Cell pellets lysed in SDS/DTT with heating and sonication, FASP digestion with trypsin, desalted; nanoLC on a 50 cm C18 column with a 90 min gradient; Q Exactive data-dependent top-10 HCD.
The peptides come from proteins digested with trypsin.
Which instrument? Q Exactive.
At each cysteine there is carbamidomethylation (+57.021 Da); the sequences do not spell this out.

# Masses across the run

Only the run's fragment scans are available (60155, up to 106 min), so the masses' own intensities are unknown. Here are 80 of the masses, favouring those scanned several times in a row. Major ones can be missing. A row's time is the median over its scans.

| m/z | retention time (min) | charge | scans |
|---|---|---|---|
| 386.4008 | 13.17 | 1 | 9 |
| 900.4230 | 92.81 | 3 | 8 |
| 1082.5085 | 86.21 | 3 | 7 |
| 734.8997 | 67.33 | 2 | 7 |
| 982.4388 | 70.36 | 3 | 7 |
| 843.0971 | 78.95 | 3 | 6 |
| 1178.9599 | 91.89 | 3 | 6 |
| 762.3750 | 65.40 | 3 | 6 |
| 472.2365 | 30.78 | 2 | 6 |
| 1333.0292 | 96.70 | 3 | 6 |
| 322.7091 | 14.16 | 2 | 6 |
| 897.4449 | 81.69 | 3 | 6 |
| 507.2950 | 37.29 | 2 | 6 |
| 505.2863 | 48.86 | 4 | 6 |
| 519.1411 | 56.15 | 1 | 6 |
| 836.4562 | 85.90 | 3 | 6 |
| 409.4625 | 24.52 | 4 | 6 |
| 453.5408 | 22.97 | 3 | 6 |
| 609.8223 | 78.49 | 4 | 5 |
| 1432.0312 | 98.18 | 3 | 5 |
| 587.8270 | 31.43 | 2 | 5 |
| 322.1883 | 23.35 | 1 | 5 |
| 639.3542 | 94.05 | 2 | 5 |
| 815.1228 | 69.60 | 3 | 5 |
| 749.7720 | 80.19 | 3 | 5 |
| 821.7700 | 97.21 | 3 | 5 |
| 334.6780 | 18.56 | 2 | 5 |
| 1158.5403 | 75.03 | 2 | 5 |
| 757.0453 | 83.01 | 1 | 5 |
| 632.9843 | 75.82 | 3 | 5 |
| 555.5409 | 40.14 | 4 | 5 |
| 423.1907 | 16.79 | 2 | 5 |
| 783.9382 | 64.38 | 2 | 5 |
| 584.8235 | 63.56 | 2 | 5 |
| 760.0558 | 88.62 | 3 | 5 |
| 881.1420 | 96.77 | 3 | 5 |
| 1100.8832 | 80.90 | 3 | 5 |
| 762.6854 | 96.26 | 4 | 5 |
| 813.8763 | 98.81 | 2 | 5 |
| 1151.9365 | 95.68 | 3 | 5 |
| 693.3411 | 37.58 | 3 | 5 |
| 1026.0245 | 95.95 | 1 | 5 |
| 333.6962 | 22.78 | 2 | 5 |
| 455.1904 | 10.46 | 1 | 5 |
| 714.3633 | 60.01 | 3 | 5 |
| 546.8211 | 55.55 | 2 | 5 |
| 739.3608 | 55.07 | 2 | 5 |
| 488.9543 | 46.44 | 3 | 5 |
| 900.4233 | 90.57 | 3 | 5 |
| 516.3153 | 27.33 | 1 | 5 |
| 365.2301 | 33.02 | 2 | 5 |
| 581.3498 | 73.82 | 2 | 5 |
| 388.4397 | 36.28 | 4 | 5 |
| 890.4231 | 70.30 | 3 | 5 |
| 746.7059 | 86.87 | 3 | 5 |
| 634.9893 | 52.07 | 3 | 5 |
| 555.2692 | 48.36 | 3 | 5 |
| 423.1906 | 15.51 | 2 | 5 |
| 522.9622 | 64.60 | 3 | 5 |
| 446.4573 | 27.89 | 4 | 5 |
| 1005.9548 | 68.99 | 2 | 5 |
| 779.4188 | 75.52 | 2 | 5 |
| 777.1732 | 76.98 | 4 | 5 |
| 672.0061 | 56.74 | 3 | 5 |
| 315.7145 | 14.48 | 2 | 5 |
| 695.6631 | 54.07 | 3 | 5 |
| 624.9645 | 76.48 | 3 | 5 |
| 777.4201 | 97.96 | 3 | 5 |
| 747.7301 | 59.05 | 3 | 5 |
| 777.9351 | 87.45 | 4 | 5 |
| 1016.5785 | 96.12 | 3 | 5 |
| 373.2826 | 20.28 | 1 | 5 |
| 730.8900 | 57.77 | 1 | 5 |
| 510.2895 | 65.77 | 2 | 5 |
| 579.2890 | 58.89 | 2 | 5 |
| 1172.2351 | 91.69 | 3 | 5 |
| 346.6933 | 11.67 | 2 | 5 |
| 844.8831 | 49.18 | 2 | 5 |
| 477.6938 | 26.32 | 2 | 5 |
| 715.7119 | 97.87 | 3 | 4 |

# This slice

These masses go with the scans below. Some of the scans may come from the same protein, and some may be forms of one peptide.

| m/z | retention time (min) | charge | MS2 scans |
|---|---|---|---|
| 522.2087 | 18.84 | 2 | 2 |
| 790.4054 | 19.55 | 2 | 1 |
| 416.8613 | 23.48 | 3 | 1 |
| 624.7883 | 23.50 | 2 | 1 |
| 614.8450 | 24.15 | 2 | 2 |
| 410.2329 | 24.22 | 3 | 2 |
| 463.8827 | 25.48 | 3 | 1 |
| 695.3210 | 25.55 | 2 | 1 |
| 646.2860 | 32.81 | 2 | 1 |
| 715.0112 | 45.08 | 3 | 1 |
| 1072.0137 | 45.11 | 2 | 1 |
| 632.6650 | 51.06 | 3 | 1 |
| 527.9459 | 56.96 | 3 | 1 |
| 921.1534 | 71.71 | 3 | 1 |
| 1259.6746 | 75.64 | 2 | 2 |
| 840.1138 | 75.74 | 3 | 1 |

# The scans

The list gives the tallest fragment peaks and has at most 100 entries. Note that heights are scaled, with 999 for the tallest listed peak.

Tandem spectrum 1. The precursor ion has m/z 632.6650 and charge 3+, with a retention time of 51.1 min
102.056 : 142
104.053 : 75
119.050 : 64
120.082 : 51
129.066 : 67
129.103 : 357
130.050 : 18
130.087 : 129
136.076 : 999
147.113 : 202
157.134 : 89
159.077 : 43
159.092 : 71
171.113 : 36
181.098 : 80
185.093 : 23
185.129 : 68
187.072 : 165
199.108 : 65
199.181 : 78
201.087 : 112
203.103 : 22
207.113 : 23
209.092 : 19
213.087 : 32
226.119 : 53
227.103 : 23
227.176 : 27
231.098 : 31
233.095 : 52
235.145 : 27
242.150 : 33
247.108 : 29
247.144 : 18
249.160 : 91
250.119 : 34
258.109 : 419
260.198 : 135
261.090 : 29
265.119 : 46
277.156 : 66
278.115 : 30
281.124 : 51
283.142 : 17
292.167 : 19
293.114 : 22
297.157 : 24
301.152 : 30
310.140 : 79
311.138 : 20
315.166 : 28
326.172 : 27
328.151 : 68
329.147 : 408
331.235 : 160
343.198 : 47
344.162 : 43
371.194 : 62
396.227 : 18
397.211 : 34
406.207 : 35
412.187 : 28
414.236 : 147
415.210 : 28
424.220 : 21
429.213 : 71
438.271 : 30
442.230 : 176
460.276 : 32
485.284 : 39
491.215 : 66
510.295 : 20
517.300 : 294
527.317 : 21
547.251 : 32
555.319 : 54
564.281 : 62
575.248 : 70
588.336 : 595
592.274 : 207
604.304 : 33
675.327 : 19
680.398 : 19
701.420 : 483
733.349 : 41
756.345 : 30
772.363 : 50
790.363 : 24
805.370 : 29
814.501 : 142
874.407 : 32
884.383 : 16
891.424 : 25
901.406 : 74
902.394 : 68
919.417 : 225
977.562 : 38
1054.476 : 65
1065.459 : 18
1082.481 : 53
Fragment ions:
  102.06 E immonium
  129.07 internal AG
  129.10 y1-H2O
  130.09 y1-NH3
  136.08 Y immonium
  147.11 y1
  157.13 internal IA-CO
  159.08 a2
  171.11 internal PT-CO
  181.10 internal PT-H2O
  185.13 internal IA
  187.07 b2
  199.11 internal PT
  199.18 internal LI-CO
  201.09 internal EA
  203.10 internal TE-CO
  213.09 internal TE-H2O
  227.18 internal LI
  231.10 internal TE
  242.15 internal IAG
  249.16 internal YL-CO
  250.12 internal NY-CO
  258.11 internal AGE
  260.20 y2
  265.12 internal EY-CO
  277.16 internal YL
  278.12 internal NY
  293.11 internal EY
  297.16 b3-H2O
  310.14 internal PTE-H2O
  315.17 b3
  328.15 internal PTE
  329.15 internal AGEA
  331.24 y3
  371.19 internal IAGE
  406.21 internal KNY
  412.19 b4-NH3
  429.21 b4
  460.28 y4
  491.22 internal YPTE
  517.30 y5
  564.28 a5
  575.25 b5-NH3
  588.34 y6
  592.27 b5
  701.42 y7
  772.36 b7-H2O
  814.50 y8
  891.42 a8
  901.41 b8-H2O
  902.39 b8-NH3
  919.42 b8
  977.56 y9
  1065.46 b9-NH3
  1082.48 b9
Leading candidate: ADKNYPTEYLIAGEAIK
Probability correct: 99%
Alternatives: n/a

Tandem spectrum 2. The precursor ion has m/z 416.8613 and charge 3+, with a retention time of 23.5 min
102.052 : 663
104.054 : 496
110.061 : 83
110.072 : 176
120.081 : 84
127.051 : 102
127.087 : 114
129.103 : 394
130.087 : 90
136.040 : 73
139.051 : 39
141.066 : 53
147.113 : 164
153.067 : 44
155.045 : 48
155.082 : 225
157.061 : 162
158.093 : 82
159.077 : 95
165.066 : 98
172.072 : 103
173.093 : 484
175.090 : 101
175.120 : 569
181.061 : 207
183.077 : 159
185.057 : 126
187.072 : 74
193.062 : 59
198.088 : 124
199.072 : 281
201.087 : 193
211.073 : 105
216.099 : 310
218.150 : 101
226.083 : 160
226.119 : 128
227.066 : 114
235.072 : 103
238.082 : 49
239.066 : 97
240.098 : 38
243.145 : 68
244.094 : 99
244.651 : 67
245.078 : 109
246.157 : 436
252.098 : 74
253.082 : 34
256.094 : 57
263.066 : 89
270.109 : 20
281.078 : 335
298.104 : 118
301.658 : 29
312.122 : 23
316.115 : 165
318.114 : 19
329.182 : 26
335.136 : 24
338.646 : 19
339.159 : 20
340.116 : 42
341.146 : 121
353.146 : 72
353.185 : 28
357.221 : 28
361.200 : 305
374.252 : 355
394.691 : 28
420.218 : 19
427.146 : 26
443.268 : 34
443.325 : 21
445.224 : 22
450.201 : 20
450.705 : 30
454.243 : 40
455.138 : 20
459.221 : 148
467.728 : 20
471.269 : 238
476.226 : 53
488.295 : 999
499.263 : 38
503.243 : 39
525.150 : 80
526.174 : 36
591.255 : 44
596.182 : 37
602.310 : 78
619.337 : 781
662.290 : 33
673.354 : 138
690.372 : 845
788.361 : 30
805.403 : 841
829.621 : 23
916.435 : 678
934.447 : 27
Fragment ions:
  104.05 M immonium
  158.09 y1-NH3
  159.08 internal DA-CO
  173.09 internal EA-CO
  175.12 y1
  183.08 internal EA-H2O
  187.07 internal DA
  201.09 internal EA
  216.10 a2
  226.08 b2-H2O
  227.07 b2-NH3
  243.15 internal NK
  244.09 b2
  244.65 y4^2
  245.08 internal ED
  246.16 y2
  298.10 b3-NH3
  301.66 y5-NH3^2
  316.12 internal AED
  318.11 internal DAM
  374.25 y3
  394.69 y7-NH3^2
  427.15 b4-NH3
  445.22 internal AMNK
  467.73 y8^2
  471.27 y4-NH3
  488.30 y4
  503.24 y9^2
  602.31 y5-NH3
  619.34 y5
  690.37 y6
  805.40 y7
  916.44 y8-H2O
  934.45 y8
Leading candidate: NEAEDAMNKAR
Probability correct: 99%
Alternatives: n/a

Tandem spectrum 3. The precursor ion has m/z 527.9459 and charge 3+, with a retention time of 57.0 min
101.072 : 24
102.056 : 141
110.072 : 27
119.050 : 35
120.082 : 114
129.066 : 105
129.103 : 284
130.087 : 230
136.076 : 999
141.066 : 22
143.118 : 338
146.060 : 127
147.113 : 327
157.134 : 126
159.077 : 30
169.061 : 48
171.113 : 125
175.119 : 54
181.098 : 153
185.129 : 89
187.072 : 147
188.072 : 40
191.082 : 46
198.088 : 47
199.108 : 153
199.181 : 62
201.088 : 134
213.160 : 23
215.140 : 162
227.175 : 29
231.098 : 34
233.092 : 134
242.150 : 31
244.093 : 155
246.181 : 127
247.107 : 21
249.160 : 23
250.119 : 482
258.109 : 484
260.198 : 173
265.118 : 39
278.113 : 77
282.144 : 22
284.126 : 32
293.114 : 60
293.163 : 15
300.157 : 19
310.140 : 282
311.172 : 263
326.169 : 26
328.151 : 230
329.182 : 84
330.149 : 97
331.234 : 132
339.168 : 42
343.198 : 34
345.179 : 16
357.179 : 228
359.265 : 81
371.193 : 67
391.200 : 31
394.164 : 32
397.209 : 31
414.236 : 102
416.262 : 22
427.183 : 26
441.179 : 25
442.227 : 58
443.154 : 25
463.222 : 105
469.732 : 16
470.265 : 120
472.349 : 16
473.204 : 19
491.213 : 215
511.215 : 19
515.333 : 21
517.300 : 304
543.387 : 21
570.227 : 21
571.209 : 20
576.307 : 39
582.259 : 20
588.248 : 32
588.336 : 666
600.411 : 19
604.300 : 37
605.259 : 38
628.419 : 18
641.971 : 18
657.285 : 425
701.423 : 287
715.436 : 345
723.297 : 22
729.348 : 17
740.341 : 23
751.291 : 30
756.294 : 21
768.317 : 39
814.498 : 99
Compared with scan 1, the neutral mass is about 314.16 Da lighter. Recurring here: that scan's y1, y2, y3, y5, y6, y7 and y8. Shifted by that mass: that scan's b5 to 278.11 (b2 here), b8 to 605.26 (b5 here), b9 to 768.32 (b6 here).
Fragment ions:
  102.06 E immonium
  129.10 y1-H2O
  130.09 y1-NH3
  136.08 Y immonium
  147.11 y1
  242.15 internal IAG
  250.12 a2
  258.11 internal AGE
  260.20 y2
  278.11 b2
  310.14 internal PTE-H2O
  328.15 internal PTE
  331.23 y3
  371.19 internal IAGE
  394.16 internal TEY
  491.21 internal YPTE
  517.30 y5
  588.34 y6
  604.30 internal PTEYL
  605.26 b5
  701.42 y7
  751.29 b6-NH3
  768.32 b6
  814.50 y8
Leading candidate: NYPTEYLIAGEAIK
Probability correct: 99%
Alternatives: n/a

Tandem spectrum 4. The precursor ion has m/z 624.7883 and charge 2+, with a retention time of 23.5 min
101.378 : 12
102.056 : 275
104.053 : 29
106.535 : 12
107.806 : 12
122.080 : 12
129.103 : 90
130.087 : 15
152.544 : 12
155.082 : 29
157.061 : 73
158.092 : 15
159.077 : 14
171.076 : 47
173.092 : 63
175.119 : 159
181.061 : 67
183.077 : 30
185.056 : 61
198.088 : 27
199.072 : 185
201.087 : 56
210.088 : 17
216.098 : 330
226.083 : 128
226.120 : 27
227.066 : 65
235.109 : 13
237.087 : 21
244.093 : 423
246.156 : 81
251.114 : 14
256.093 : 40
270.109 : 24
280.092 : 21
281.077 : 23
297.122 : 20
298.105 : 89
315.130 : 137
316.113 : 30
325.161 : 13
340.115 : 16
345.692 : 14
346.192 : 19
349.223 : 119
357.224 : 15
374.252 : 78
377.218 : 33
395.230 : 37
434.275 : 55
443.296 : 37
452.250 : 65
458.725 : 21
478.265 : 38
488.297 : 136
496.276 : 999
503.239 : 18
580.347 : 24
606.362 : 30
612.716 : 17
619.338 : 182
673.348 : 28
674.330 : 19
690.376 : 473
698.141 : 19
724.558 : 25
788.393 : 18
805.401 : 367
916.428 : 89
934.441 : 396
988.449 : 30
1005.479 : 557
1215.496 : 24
The same neutral mass as scan 2, at another charge and at about the same time. Shared peaks include that scan's y2, y3, y4, y5, y6, y7, y8 and y9^2.
Fragment ions:
  102.06 E immonium
  104.05 M immonium
  158.09 y1-NH3
  173.09 internal EA-CO
  175.12 y1
  183.08 internal EA-H2O
  201.09 internal EA
  216.10 a2
  226.08 b2-H2O
  227.07 b2-NH3
  244.09 b2
  246.16 y2
  297.12 b3-H2O
  298.11 b3-NH3
  315.13 b3
  316.11 internal AED
  345.69 y6^2
  357.22 y3-NH3
  374.25 y3
  488.30 y4
  503.24 y9^2
  619.34 y5
  673.35 y6-NH3
  690.38 y6
  805.40 y7
  916.43 y8-H2O
  934.44 y8
  988.45 y9-NH3
  1005.48 y9
Leading candidate: NEAEDAMNKAR
Probability correct: 99%
Alternatives: n/a

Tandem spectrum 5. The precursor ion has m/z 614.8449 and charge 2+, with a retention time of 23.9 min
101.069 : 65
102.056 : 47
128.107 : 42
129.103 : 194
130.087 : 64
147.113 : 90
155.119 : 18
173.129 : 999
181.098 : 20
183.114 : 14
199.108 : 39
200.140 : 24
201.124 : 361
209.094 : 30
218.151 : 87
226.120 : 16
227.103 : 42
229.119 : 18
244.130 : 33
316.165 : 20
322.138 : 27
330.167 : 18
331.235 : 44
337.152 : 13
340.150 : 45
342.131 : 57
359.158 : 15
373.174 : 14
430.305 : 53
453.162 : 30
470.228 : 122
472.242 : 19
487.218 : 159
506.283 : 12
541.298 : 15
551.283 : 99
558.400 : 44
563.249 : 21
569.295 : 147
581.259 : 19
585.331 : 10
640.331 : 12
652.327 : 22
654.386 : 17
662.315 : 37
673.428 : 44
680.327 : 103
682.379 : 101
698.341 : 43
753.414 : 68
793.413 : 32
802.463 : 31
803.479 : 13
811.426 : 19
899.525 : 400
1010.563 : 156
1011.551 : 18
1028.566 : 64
Fragment ions:
  102.06 E immonium
  129.10 y1-H2O
  130.09 y1-NH3
  147.11 y1
  173.13 a2
  183.11 b2-H2O
  199.11 internal EP-CO
  200.14 y2-H2O
  201.12 b2
  209.09 internal EP-H2O
  218.15 y2
  227.10 internal EP
  229.12 internal VE
  244.13 internal DK
  330.17 b3
  331.24 y3
  342.13 internal PED
  373.17 internal EDK
  430.31 y4
  470.23 internal PEDK
  472.24 internal EDKV
  558.40 y5
  569.30 internal PEDKV
  673.43 y6
  682.38 internal PEDKVI
  802.46 y7
  899.53 y8
  1010.56 y9-H2O
  1028.57 y9
Leading candidate: TVEPEDKVIAK
Probability correct: 99%
Alternatives: n/a

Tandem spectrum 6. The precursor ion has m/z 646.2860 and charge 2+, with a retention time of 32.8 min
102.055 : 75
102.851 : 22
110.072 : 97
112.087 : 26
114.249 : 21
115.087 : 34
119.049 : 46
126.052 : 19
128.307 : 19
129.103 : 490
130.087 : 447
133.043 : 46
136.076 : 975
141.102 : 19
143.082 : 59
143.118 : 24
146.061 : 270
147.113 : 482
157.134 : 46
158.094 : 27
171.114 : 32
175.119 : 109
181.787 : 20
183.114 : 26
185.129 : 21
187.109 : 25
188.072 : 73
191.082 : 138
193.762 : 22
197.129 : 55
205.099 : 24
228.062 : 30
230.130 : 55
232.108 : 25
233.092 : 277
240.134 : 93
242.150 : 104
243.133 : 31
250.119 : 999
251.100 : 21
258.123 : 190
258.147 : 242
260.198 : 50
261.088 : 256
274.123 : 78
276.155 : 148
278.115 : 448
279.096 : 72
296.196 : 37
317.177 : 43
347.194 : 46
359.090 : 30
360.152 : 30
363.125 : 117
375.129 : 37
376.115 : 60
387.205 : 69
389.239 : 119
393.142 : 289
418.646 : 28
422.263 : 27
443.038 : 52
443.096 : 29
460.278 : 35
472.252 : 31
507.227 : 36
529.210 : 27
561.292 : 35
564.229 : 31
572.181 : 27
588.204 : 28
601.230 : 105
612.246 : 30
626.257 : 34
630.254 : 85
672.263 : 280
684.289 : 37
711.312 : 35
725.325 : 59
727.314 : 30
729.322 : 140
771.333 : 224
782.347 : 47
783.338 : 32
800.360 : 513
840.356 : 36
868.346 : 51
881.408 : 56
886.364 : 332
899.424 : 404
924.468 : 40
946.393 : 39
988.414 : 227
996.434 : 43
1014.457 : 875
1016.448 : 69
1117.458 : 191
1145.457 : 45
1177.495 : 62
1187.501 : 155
Fragment ions: no ion series assigned
Leading candidate: not identified

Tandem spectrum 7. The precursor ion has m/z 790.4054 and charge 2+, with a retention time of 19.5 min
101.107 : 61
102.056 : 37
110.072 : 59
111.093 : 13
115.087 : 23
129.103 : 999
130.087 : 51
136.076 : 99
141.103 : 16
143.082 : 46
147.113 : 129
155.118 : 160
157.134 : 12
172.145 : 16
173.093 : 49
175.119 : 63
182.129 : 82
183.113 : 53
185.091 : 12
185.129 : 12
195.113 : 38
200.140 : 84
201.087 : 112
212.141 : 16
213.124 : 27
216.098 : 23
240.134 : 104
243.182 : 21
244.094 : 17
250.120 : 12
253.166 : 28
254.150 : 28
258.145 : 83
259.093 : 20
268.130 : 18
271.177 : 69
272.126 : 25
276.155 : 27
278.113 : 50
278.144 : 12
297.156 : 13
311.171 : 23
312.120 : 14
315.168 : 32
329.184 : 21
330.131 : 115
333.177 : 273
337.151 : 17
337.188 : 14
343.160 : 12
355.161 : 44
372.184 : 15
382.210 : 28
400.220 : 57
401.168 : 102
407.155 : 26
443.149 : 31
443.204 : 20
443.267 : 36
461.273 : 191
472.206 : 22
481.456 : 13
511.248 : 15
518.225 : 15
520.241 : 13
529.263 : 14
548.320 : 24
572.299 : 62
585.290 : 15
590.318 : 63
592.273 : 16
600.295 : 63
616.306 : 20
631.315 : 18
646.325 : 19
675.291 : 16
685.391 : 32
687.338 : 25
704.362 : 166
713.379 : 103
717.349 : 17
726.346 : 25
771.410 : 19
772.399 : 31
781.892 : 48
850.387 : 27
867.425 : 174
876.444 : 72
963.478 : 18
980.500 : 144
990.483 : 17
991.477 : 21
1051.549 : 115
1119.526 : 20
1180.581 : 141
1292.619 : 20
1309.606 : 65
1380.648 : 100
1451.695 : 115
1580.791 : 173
Fragment ions:
  101.11 a1
  102.06 E immonium
  115.09 internal AA-CO
  129.10 y1-H2O
  130.09 y1-NH3
  136.08 Y immonium
  143.08 internal AA
  147.11 y1
  157.13 internal AL-CO
  172.15 a2
  173.09 internal AE-CO
  182.13 b2-H2O
  183.11 b2-NH3
  185.13 internal AL
  200.14 b2
  201.09 internal AE
  216.10 internal NE-CO
  243.18 a3
  244.09 internal NE
  250.12 internal YN-CO
  253.17 b3-H2O
  254.15 b3-NH3
  258.15 y2-H2O
  259.09 internal EE
  271.18 b3
  272.13 internal AAE
  276.16 y2
  278.11 internal YN
  312.12 internal AEE-H2O
  315.17 y3-H2O
  330.13 internal AEE
  333.18 y3
  372.18 internal NEK
  382.21 b4-H2O
  400.22 b4
  401.17 internal AAEE
  407.16 internal YNE
  443.27 y4-H2O
  461.27 y4
  511.25 b5-H2O
  520.24 internal LYNE
  529.26 b5
  572.30 y5-H2O
  590.32 y5
  600.30 b6
  685.39 a7
  687.34 y6-NH3
  704.36 y6
  713.38 b7
  717.35 b13^2
  726.35 y13^2
  781.89 p-NH3^2
  850.39 y7-NH3
  867.43 y7
  876.44 b8
  963.48 y8-NH3
  980.50 y8
  990.48 b9
  1051.55 y9
  1119.53 b10
  1180.58 y10
  1292.62 y11-NH3
  1309.61 y11
  1380.65 y12
  1451.70 y13
Leading candidate: KAAEEALYNEKGEK
Probability correct: 99%
Alternatives: n/a

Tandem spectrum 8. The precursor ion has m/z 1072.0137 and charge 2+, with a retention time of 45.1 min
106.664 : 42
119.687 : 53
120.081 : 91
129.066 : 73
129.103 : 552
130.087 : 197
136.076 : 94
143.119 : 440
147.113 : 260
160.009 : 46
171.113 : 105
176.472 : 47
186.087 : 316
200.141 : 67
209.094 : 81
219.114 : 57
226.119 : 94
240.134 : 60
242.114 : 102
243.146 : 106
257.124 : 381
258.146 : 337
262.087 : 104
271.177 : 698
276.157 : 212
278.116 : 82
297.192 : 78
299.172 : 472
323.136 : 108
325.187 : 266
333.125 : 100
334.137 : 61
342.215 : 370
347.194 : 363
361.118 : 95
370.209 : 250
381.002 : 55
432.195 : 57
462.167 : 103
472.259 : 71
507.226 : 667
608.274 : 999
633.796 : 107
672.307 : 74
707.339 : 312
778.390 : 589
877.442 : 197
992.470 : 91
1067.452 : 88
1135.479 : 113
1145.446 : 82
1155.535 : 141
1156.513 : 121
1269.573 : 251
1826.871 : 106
Fragment ions:
  120.08 F immonium
  129.07 b2
  129.10 y1-H2O
  130.09 y1-NH3
  136.08 Y immonium
  143.12 internal GI-CO
  147.11 y1
  171.11 internal GI
  186.09 b3
  219.11 internal AF
  243.15 internal NK
  258.15 y2-H2O
  262.09 internal TC
  271.18 a4
  276.16 y2
  278.12 internal NY
  299.17 b4
  333.13 internal TCA
  342.22 a5
  347.19 y3
  361.12 internal CAE
  370.21 b5
  432.20 internal AVTC
  462.17 internal TCAE
  507.23 y4
  608.27 y5
  633.80 b12^2
  707.34 y6
  778.39 y7
  877.44 y8
  992.47 y9
  1155.54 y10
  1269.57 y11
  1826.87 y16-H2O
Leading candidate: AGGIAFDNKNYDVAVTCAEK
Probability correct: 99%
Alternatives: n/a

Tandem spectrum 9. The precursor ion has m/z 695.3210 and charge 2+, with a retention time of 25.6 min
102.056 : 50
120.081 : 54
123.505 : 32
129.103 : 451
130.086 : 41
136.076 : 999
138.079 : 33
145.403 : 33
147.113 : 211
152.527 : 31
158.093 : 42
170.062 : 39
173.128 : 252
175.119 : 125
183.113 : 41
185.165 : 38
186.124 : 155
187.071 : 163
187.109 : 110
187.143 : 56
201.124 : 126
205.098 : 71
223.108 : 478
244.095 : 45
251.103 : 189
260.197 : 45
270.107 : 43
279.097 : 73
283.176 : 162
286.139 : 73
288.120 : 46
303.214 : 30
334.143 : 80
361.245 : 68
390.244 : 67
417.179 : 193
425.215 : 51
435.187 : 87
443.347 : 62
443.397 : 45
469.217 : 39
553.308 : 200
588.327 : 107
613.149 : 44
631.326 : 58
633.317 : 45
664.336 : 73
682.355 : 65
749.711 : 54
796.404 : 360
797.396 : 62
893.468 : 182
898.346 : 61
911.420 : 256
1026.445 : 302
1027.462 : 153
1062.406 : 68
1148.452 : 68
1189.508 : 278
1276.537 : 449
Fragment ions:
  102.06 E immonium
  129.10 y1-H2O
  130.09 y1-NH3
  136.08 Y immonium
  147.11 y1
  173.13 a2
  183.11 b2-H2O
  201.12 b2
  223.11 internal SY-CO
  244.10 internal NE
  251.10 internal SY
  279.10 internal YD
  303.21 y2
  390.24 y3
  553.31 y4
  664.34 y5-H2O
  682.36 y5
  796.40 y6
  911.42 y7
  1026.45 y8
  1189.51 y9
  1276.54 y10
Leading candidate: ISYDDNEYSRK
Probability correct: 99%
Alternatives: n/a

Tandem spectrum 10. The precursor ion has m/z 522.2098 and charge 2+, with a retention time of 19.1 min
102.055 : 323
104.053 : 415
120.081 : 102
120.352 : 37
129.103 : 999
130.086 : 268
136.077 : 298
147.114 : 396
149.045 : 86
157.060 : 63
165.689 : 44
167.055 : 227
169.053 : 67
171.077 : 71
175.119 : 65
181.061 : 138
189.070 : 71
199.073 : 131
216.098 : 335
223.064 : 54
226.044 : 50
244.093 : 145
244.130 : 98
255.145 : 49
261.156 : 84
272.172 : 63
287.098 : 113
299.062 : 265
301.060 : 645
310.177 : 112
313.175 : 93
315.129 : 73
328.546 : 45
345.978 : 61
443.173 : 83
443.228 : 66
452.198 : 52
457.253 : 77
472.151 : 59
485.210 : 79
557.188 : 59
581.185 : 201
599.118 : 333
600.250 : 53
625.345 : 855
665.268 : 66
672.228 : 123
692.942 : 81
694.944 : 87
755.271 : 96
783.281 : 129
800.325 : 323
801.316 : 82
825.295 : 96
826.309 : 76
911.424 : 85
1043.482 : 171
Against scan 4, the neutral mass is about 205.16 Da lighter. The peaks in common include that scan's b2 and b3. Shifted by that mass: that scan's y7 to 600.25 (y5 here), y9 to 800.33 (y7 here).
Fragment ions:
  102.06 E immonium
  104.05 M immonium
  129.10 y1-H2O
  130.09 y1-NH3
  147.11 y1
  216.10 a2
  244.09 b2
  244.13 y2-NH3
  261.16 y2
  315.13 b3
  581.19 b5
  600.25 y5
  800.33 y7
Leading candidate: NEAEDAMNK with a sodium ion in place of a proton (+21.982 Da) (unlocalised)
Probability correct: 90%
Alternatives: n/a

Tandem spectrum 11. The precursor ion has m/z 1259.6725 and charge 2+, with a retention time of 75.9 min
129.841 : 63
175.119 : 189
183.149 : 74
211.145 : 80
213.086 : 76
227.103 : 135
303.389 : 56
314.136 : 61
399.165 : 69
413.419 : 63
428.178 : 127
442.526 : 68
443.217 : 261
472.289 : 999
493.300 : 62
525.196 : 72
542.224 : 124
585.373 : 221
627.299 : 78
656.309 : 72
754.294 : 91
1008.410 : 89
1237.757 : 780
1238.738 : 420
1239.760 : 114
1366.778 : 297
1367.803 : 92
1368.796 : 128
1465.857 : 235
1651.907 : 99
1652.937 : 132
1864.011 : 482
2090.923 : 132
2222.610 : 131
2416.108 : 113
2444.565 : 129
Fragment ions:
  175.12 y1
  183.15 a2
  211.15 b2
  213.09 internal PD
  227.10 internal PE
  314.14 internal PES
  399.17 internal PDW
  428.18 internal PESN
  472.29 y4
  542.22 internal PESNN
  585.37 y5
  1237.76 y11
  1465.86 y13
  1864.01 y16
Leading candidate: IPESNNPDWVEPETILVIPSIR
Probability correct: 90%
Alternatives: n/a

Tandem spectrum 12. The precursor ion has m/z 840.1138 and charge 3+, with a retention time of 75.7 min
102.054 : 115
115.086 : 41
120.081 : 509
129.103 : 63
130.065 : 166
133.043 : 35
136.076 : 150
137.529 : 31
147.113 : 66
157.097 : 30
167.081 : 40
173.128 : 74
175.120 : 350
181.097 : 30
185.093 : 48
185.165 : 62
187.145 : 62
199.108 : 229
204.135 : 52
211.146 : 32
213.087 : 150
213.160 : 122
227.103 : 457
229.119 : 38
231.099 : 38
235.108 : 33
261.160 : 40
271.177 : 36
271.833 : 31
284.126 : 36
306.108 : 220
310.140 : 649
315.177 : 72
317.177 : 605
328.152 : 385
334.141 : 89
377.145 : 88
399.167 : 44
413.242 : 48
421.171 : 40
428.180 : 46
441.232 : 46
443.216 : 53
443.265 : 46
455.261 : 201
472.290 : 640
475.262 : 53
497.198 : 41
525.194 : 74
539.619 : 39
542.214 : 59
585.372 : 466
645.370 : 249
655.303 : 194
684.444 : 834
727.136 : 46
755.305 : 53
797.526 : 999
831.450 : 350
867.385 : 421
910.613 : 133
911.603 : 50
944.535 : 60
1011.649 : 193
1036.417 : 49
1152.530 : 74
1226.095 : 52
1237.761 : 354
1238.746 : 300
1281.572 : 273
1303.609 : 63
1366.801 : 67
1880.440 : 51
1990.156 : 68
The same neutral mass as scan 11, in a different charge state and at about the same time. Recurring here: that scan's b2, y1, y4, y5 and y11.
Fragment ions:
  102.05 E immonium
  157.10 internal PS-CO
  167.08 internal PS-H2O
  175.12 y1
  185.09 internal PS
  185.17 internal LV-CO
  199.11 internal PE-CO
  211.15 b2
  213.09 internal PD
  213.16 internal LV
  227.10 internal PE
  229.12 internal VE
  231.10 internal ET
  271.18 y2-NH3
  310.14 internal PET-H2O
  328.15 internal PET
  399.17 internal PDW
  428.18 internal PESN
  455.26 y4-NH3
  472.29 y4
  585.37 y5
  655.30 b6
  684.44 y6
  797.53 y7
  867.39 b8
  910.61 y8
  1011.65 y9
  1152.53 b10
  1237.76 y11
  1281.57 b11
  1366.80 y12
Leading candidate: IPESNNPDWVEPETILVIPSIR
Probability correct: 99%
Alternatives: n/a

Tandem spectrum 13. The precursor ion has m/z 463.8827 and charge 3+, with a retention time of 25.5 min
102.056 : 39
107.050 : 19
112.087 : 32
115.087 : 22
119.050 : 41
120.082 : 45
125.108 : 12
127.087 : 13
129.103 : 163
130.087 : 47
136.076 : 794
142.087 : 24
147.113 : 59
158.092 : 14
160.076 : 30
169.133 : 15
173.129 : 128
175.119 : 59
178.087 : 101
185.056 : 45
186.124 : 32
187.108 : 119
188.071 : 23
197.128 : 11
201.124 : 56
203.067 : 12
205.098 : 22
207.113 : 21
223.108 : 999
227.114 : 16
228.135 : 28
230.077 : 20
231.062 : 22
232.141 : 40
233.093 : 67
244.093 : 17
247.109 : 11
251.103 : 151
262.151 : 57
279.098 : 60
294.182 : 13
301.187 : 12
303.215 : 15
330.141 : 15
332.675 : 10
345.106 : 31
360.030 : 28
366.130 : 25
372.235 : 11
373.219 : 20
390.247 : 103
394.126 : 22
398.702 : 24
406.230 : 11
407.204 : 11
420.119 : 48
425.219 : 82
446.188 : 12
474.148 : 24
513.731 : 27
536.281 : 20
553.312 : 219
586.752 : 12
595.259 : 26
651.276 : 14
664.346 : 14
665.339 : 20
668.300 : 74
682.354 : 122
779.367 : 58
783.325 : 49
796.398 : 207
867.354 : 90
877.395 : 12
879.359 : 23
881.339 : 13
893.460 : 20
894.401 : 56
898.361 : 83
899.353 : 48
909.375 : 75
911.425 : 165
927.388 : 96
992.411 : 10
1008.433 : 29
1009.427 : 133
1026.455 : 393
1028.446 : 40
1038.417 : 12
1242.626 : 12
Same neutral mass as scan 9, at another charge and at about the same time. Shared peaks include scan 9's y1, y2, y3, y4, y5, y6, y7 and y8.
Fragment ions:
  102.06 E immonium
  112.09 R-NH3 immonium
  129.10 y1-H2O
  130.09 y1-NH3
  136.08 Y immonium
  147.11 y1
  173.13 a2
  201.12 b2
  203.07 internal DD-CO
  223.11 internal SY-CO
  230.08 internal DN
  231.06 internal DD
  233.09 internal SY-H2O
  244.09 internal NE
  251.10 internal SY
  279.10 internal YD
  303.22 y2
  332.68 y5-H2O^2
  345.11 internal DDN
  366.13 internal SYD
  372.24 y3-H2O
  373.22 y3-NH3
  390.25 y3
  394.13 internal YDD
  398.70 y6^2
  407.20 internal YSR
  474.15 internal DDNE
  513.73 y8^2
  536.28 y4-NH3
  553.31 y4
  586.75 y9-NH3^2
  595.26 y9^2
  664.35 y5-H2O
  682.35 y5
  779.37 y6-NH3
  796.40 y6
  894.40 y7-NH3
  911.43 y7
  1008.43 y8-H2O
  1009.43 y8-NH3
  1026.46 y8
Leading candidate: ISYDDNEYSRK
Probability correct: 99%
Alternatives: n/a

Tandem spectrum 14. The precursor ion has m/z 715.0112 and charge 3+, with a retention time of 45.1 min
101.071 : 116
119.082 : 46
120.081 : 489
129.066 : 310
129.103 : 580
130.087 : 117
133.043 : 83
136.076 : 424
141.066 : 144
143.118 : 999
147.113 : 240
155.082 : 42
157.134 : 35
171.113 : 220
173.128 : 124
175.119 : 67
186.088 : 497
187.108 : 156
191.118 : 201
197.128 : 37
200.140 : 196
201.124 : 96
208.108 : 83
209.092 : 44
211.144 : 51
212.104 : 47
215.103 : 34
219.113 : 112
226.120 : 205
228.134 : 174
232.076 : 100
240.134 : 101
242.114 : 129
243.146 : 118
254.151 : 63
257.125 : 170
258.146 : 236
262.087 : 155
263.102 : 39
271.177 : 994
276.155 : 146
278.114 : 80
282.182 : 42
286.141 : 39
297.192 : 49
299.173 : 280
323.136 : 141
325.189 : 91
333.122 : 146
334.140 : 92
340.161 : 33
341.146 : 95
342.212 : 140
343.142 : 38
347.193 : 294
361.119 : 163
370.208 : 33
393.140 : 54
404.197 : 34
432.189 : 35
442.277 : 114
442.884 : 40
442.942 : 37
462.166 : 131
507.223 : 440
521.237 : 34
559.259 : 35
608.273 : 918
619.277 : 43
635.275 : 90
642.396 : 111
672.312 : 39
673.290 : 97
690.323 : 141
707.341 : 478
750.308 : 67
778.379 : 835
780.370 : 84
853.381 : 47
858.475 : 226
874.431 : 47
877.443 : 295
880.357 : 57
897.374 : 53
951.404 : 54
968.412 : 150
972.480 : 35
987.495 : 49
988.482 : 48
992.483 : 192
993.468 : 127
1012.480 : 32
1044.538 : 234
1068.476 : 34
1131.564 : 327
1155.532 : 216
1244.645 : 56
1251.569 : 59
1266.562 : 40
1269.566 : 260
Same neutral mass as scan 8, in a different charge state and at about the same time. The peaks in common include that scan's y4, y5, y6, y7, y8, y9, y10 and y11.
Fragment ions:
  101.07 a2
  120.08 F immonium
  129.07 b2
  129.10 y1-H2O
  130.09 y1-NH3
  133.04 C(cam) immonium
  136.08 Y immonium
  143.12 internal GI-CO
  147.11 y1
  171.11 internal GI
  173.13 internal VT-CO
  186.09 b3
  187.11 internal DV-CO
  191.12 internal AF-CO
  201.12 internal VT
  215.10 internal DV
  219.11 internal AF
  228.13 internal GGI
  232.08 internal CA
  243.15 internal NK
  258.15 y2-H2O
  262.09 internal TC
  263.10 internal FD
  271.18 a4
  276.16 y2
  278.11 internal NY
  286.14 internal DVA
  299.17 b4
  333.12 internal TCA
  334.14 internal AFD
  342.21 a5
  347.19 y3
  361.12 internal CAE
  370.21 b5
  393.14 internal NYD
  432.19 internal AVTC
  462.17 internal TCAE
  507.22 y4
  521.24 internal KNYD
  608.27 y5
  690.32 y6-NH3
  707.34 y6
  778.38 y7
  874.43 b9
  877.44 y8
  988.48 b10
  992.48 y9
  1155.53 y10
  1251.57 y11-H2O
  1266.56 b12
  1269.57 y11
Leading candidate: AGGIAFDNKNYDVAVTCAEK
Probability correct: 99%
Alternatives: n/a

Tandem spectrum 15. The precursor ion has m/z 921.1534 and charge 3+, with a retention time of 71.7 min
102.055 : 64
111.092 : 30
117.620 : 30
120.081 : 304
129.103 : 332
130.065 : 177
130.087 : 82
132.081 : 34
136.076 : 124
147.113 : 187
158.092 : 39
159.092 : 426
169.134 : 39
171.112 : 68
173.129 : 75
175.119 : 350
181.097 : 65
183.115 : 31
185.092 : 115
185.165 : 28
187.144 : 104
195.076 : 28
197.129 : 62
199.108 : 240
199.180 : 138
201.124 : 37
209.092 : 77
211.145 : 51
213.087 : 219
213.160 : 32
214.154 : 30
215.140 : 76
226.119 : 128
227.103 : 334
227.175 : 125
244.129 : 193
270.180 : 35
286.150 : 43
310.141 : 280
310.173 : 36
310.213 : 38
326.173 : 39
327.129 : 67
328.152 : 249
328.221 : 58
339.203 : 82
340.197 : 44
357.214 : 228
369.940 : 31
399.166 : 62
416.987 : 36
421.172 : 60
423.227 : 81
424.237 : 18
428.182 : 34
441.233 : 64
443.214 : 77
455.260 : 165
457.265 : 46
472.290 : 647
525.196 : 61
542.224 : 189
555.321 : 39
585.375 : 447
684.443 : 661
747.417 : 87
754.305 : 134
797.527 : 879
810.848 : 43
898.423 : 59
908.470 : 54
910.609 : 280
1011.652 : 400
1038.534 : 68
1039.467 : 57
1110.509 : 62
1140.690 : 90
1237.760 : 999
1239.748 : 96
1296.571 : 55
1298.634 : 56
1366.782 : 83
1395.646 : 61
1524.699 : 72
Against scan 11, the neutral mass is about 243.11 Da heavier. Shared peaks include that scan's y1, y4, y5 and y11.
Fragment ions:
  102.06 E immonium
  158.09 y1-NH3
  159.09 W immonium
  173.13 internal SI-CO
  175.12 y1
  183.12 internal SI-H2O
  185.09 internal PS
  185.17 internal LV-CO
  187.14 internal TI-CO
  197.13 internal TI-H2O
  199.18 internal IL-CO
  201.12 internal SI
  211.15 internal IP
  213.09 internal PD
  213.16 internal LV
  215.14 internal TI
  226.12 b2-H2O
  227.10 b2-NH3
  227.18 internal IL
  244.13 b2
  310.14 internal PET-H2O
  310.21 internal VIP
  326.17 internal VEP
  327.13 internal NPD
  328.15 internal PET
  328.22 internal TIL
  339.20 b3-H2O
  357.21 b3
  399.17 internal PDW
  441.23 internal PETI
  455.26 y4-NH3
  457.27 internal ETIL
  472.29 y4
  542.22 internal PESNN
  585.38 y5
  684.44 y6
  797.53 y7
  898.42 b8
  910.61 y8
  1011.65 y9
  1110.51 b10
  1140.69 y10
  1237.76 y11
  1296.57 b11
  1366.78 y12
  1395.65 b12
  1524.70 b13
Leading candidate: DKIPESNNPDWVEPETILVIPSIR
Probability correct: 99%
Alternatives: n/a

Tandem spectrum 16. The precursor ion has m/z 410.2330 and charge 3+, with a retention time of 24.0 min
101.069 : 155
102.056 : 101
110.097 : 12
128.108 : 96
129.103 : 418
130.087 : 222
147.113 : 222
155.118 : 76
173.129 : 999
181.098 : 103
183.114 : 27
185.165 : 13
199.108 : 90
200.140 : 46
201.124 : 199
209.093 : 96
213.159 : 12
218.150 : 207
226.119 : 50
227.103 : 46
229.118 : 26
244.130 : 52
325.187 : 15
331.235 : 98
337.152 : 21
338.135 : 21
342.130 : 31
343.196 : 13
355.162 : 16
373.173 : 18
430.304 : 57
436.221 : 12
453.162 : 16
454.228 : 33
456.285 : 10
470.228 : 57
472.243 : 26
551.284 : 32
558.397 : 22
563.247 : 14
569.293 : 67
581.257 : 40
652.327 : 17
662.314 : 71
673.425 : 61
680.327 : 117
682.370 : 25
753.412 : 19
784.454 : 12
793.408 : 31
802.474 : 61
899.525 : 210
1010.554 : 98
Same neutral mass as scan 5, in a different charge state and at about the same time. The peaks in common include that scan's y1, y2, y3, y4, y5, y6, y7 and y8.
Fragment ions:
  102.06 E immonium
  129.10 y1-H2O
  130.09 y1-NH3
  147.11 y1
  173.13 a2
  183.11 b2-H2O
  185.17 internal VI-CO
  199.11 internal EP-CO
  200.14 y2-H2O
  201.12 b2
  209.09 internal EP-H2O
  213.16 internal VI
  218.15 y2
  227.10 internal EP
  229.12 internal VE
  244.13 internal DK
  331.24 y3
  342.13 internal PED
  343.20 internal DKV
  355.16 internal EDK-H2O
  373.17 internal EDK
  430.30 y4
  456.29 internal DKVI
  470.23 internal PEDK
  472.24 internal EDKV
  558.40 y5
  569.29 internal PEDKV
  673.43 y6
  784.45 y7-H2O
  802.47 y7
  899.53 y8
  1010.55 y9-H2O
Leading candidate: TVEPEDKVIAK
Probability correct: 99%
Alternatives: n/a

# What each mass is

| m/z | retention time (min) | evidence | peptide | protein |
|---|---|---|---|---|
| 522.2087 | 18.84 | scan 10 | NEAEDAMNK and a sodium ion in place of a proton (+21.982 Da), position not fixed by the fragments | tmpB |
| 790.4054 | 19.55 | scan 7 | KAAEEALYNEKGEK | tmpB |
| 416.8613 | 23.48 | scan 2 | NEAEDAMNKAR | tmpB |
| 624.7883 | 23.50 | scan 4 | NEAEDAMNKAR | tmpB |
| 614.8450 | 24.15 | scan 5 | TVEPEDKVIAK | tmpB |
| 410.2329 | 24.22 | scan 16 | TVEPEDKVIAK | tmpB |
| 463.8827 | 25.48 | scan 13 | ISYDDNEYSRK | tmpB |
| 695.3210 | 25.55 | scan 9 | ISYDDNEYSRK | tmpB |
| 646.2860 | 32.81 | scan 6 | unknown | - |
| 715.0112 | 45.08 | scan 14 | AGGIAFDNKNYDVAVTCAEK | tmpB |
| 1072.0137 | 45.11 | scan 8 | AGGIAFDNKNYDVAVTCAEK | tmpB |
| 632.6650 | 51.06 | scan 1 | ADKNYPTEYLIAGEAIK | tmpB |
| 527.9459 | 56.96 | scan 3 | NYPTEYLIAGEAIK | tmpB |
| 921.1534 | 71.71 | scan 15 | DKIPESNNPDWVEPETILVIPSIR | a variant or close relative of tmpB |
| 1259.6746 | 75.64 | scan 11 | IPESNNPDWVEPETILVIPSIR | a variant or close relative of tmpB |
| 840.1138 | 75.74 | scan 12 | IPESNNPDWVEPETILVIPSIR | a variant or close relative of tmpB |

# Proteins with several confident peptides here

- Scans 1, 2, 3, 4, 5, 7, 8, 9, 10, 11, 12, 13, 14, 15 and 16: 10 peptides of Treponemal membrane protein B (tmpB, P29720, Treponema phagedenis) or of its close relatives.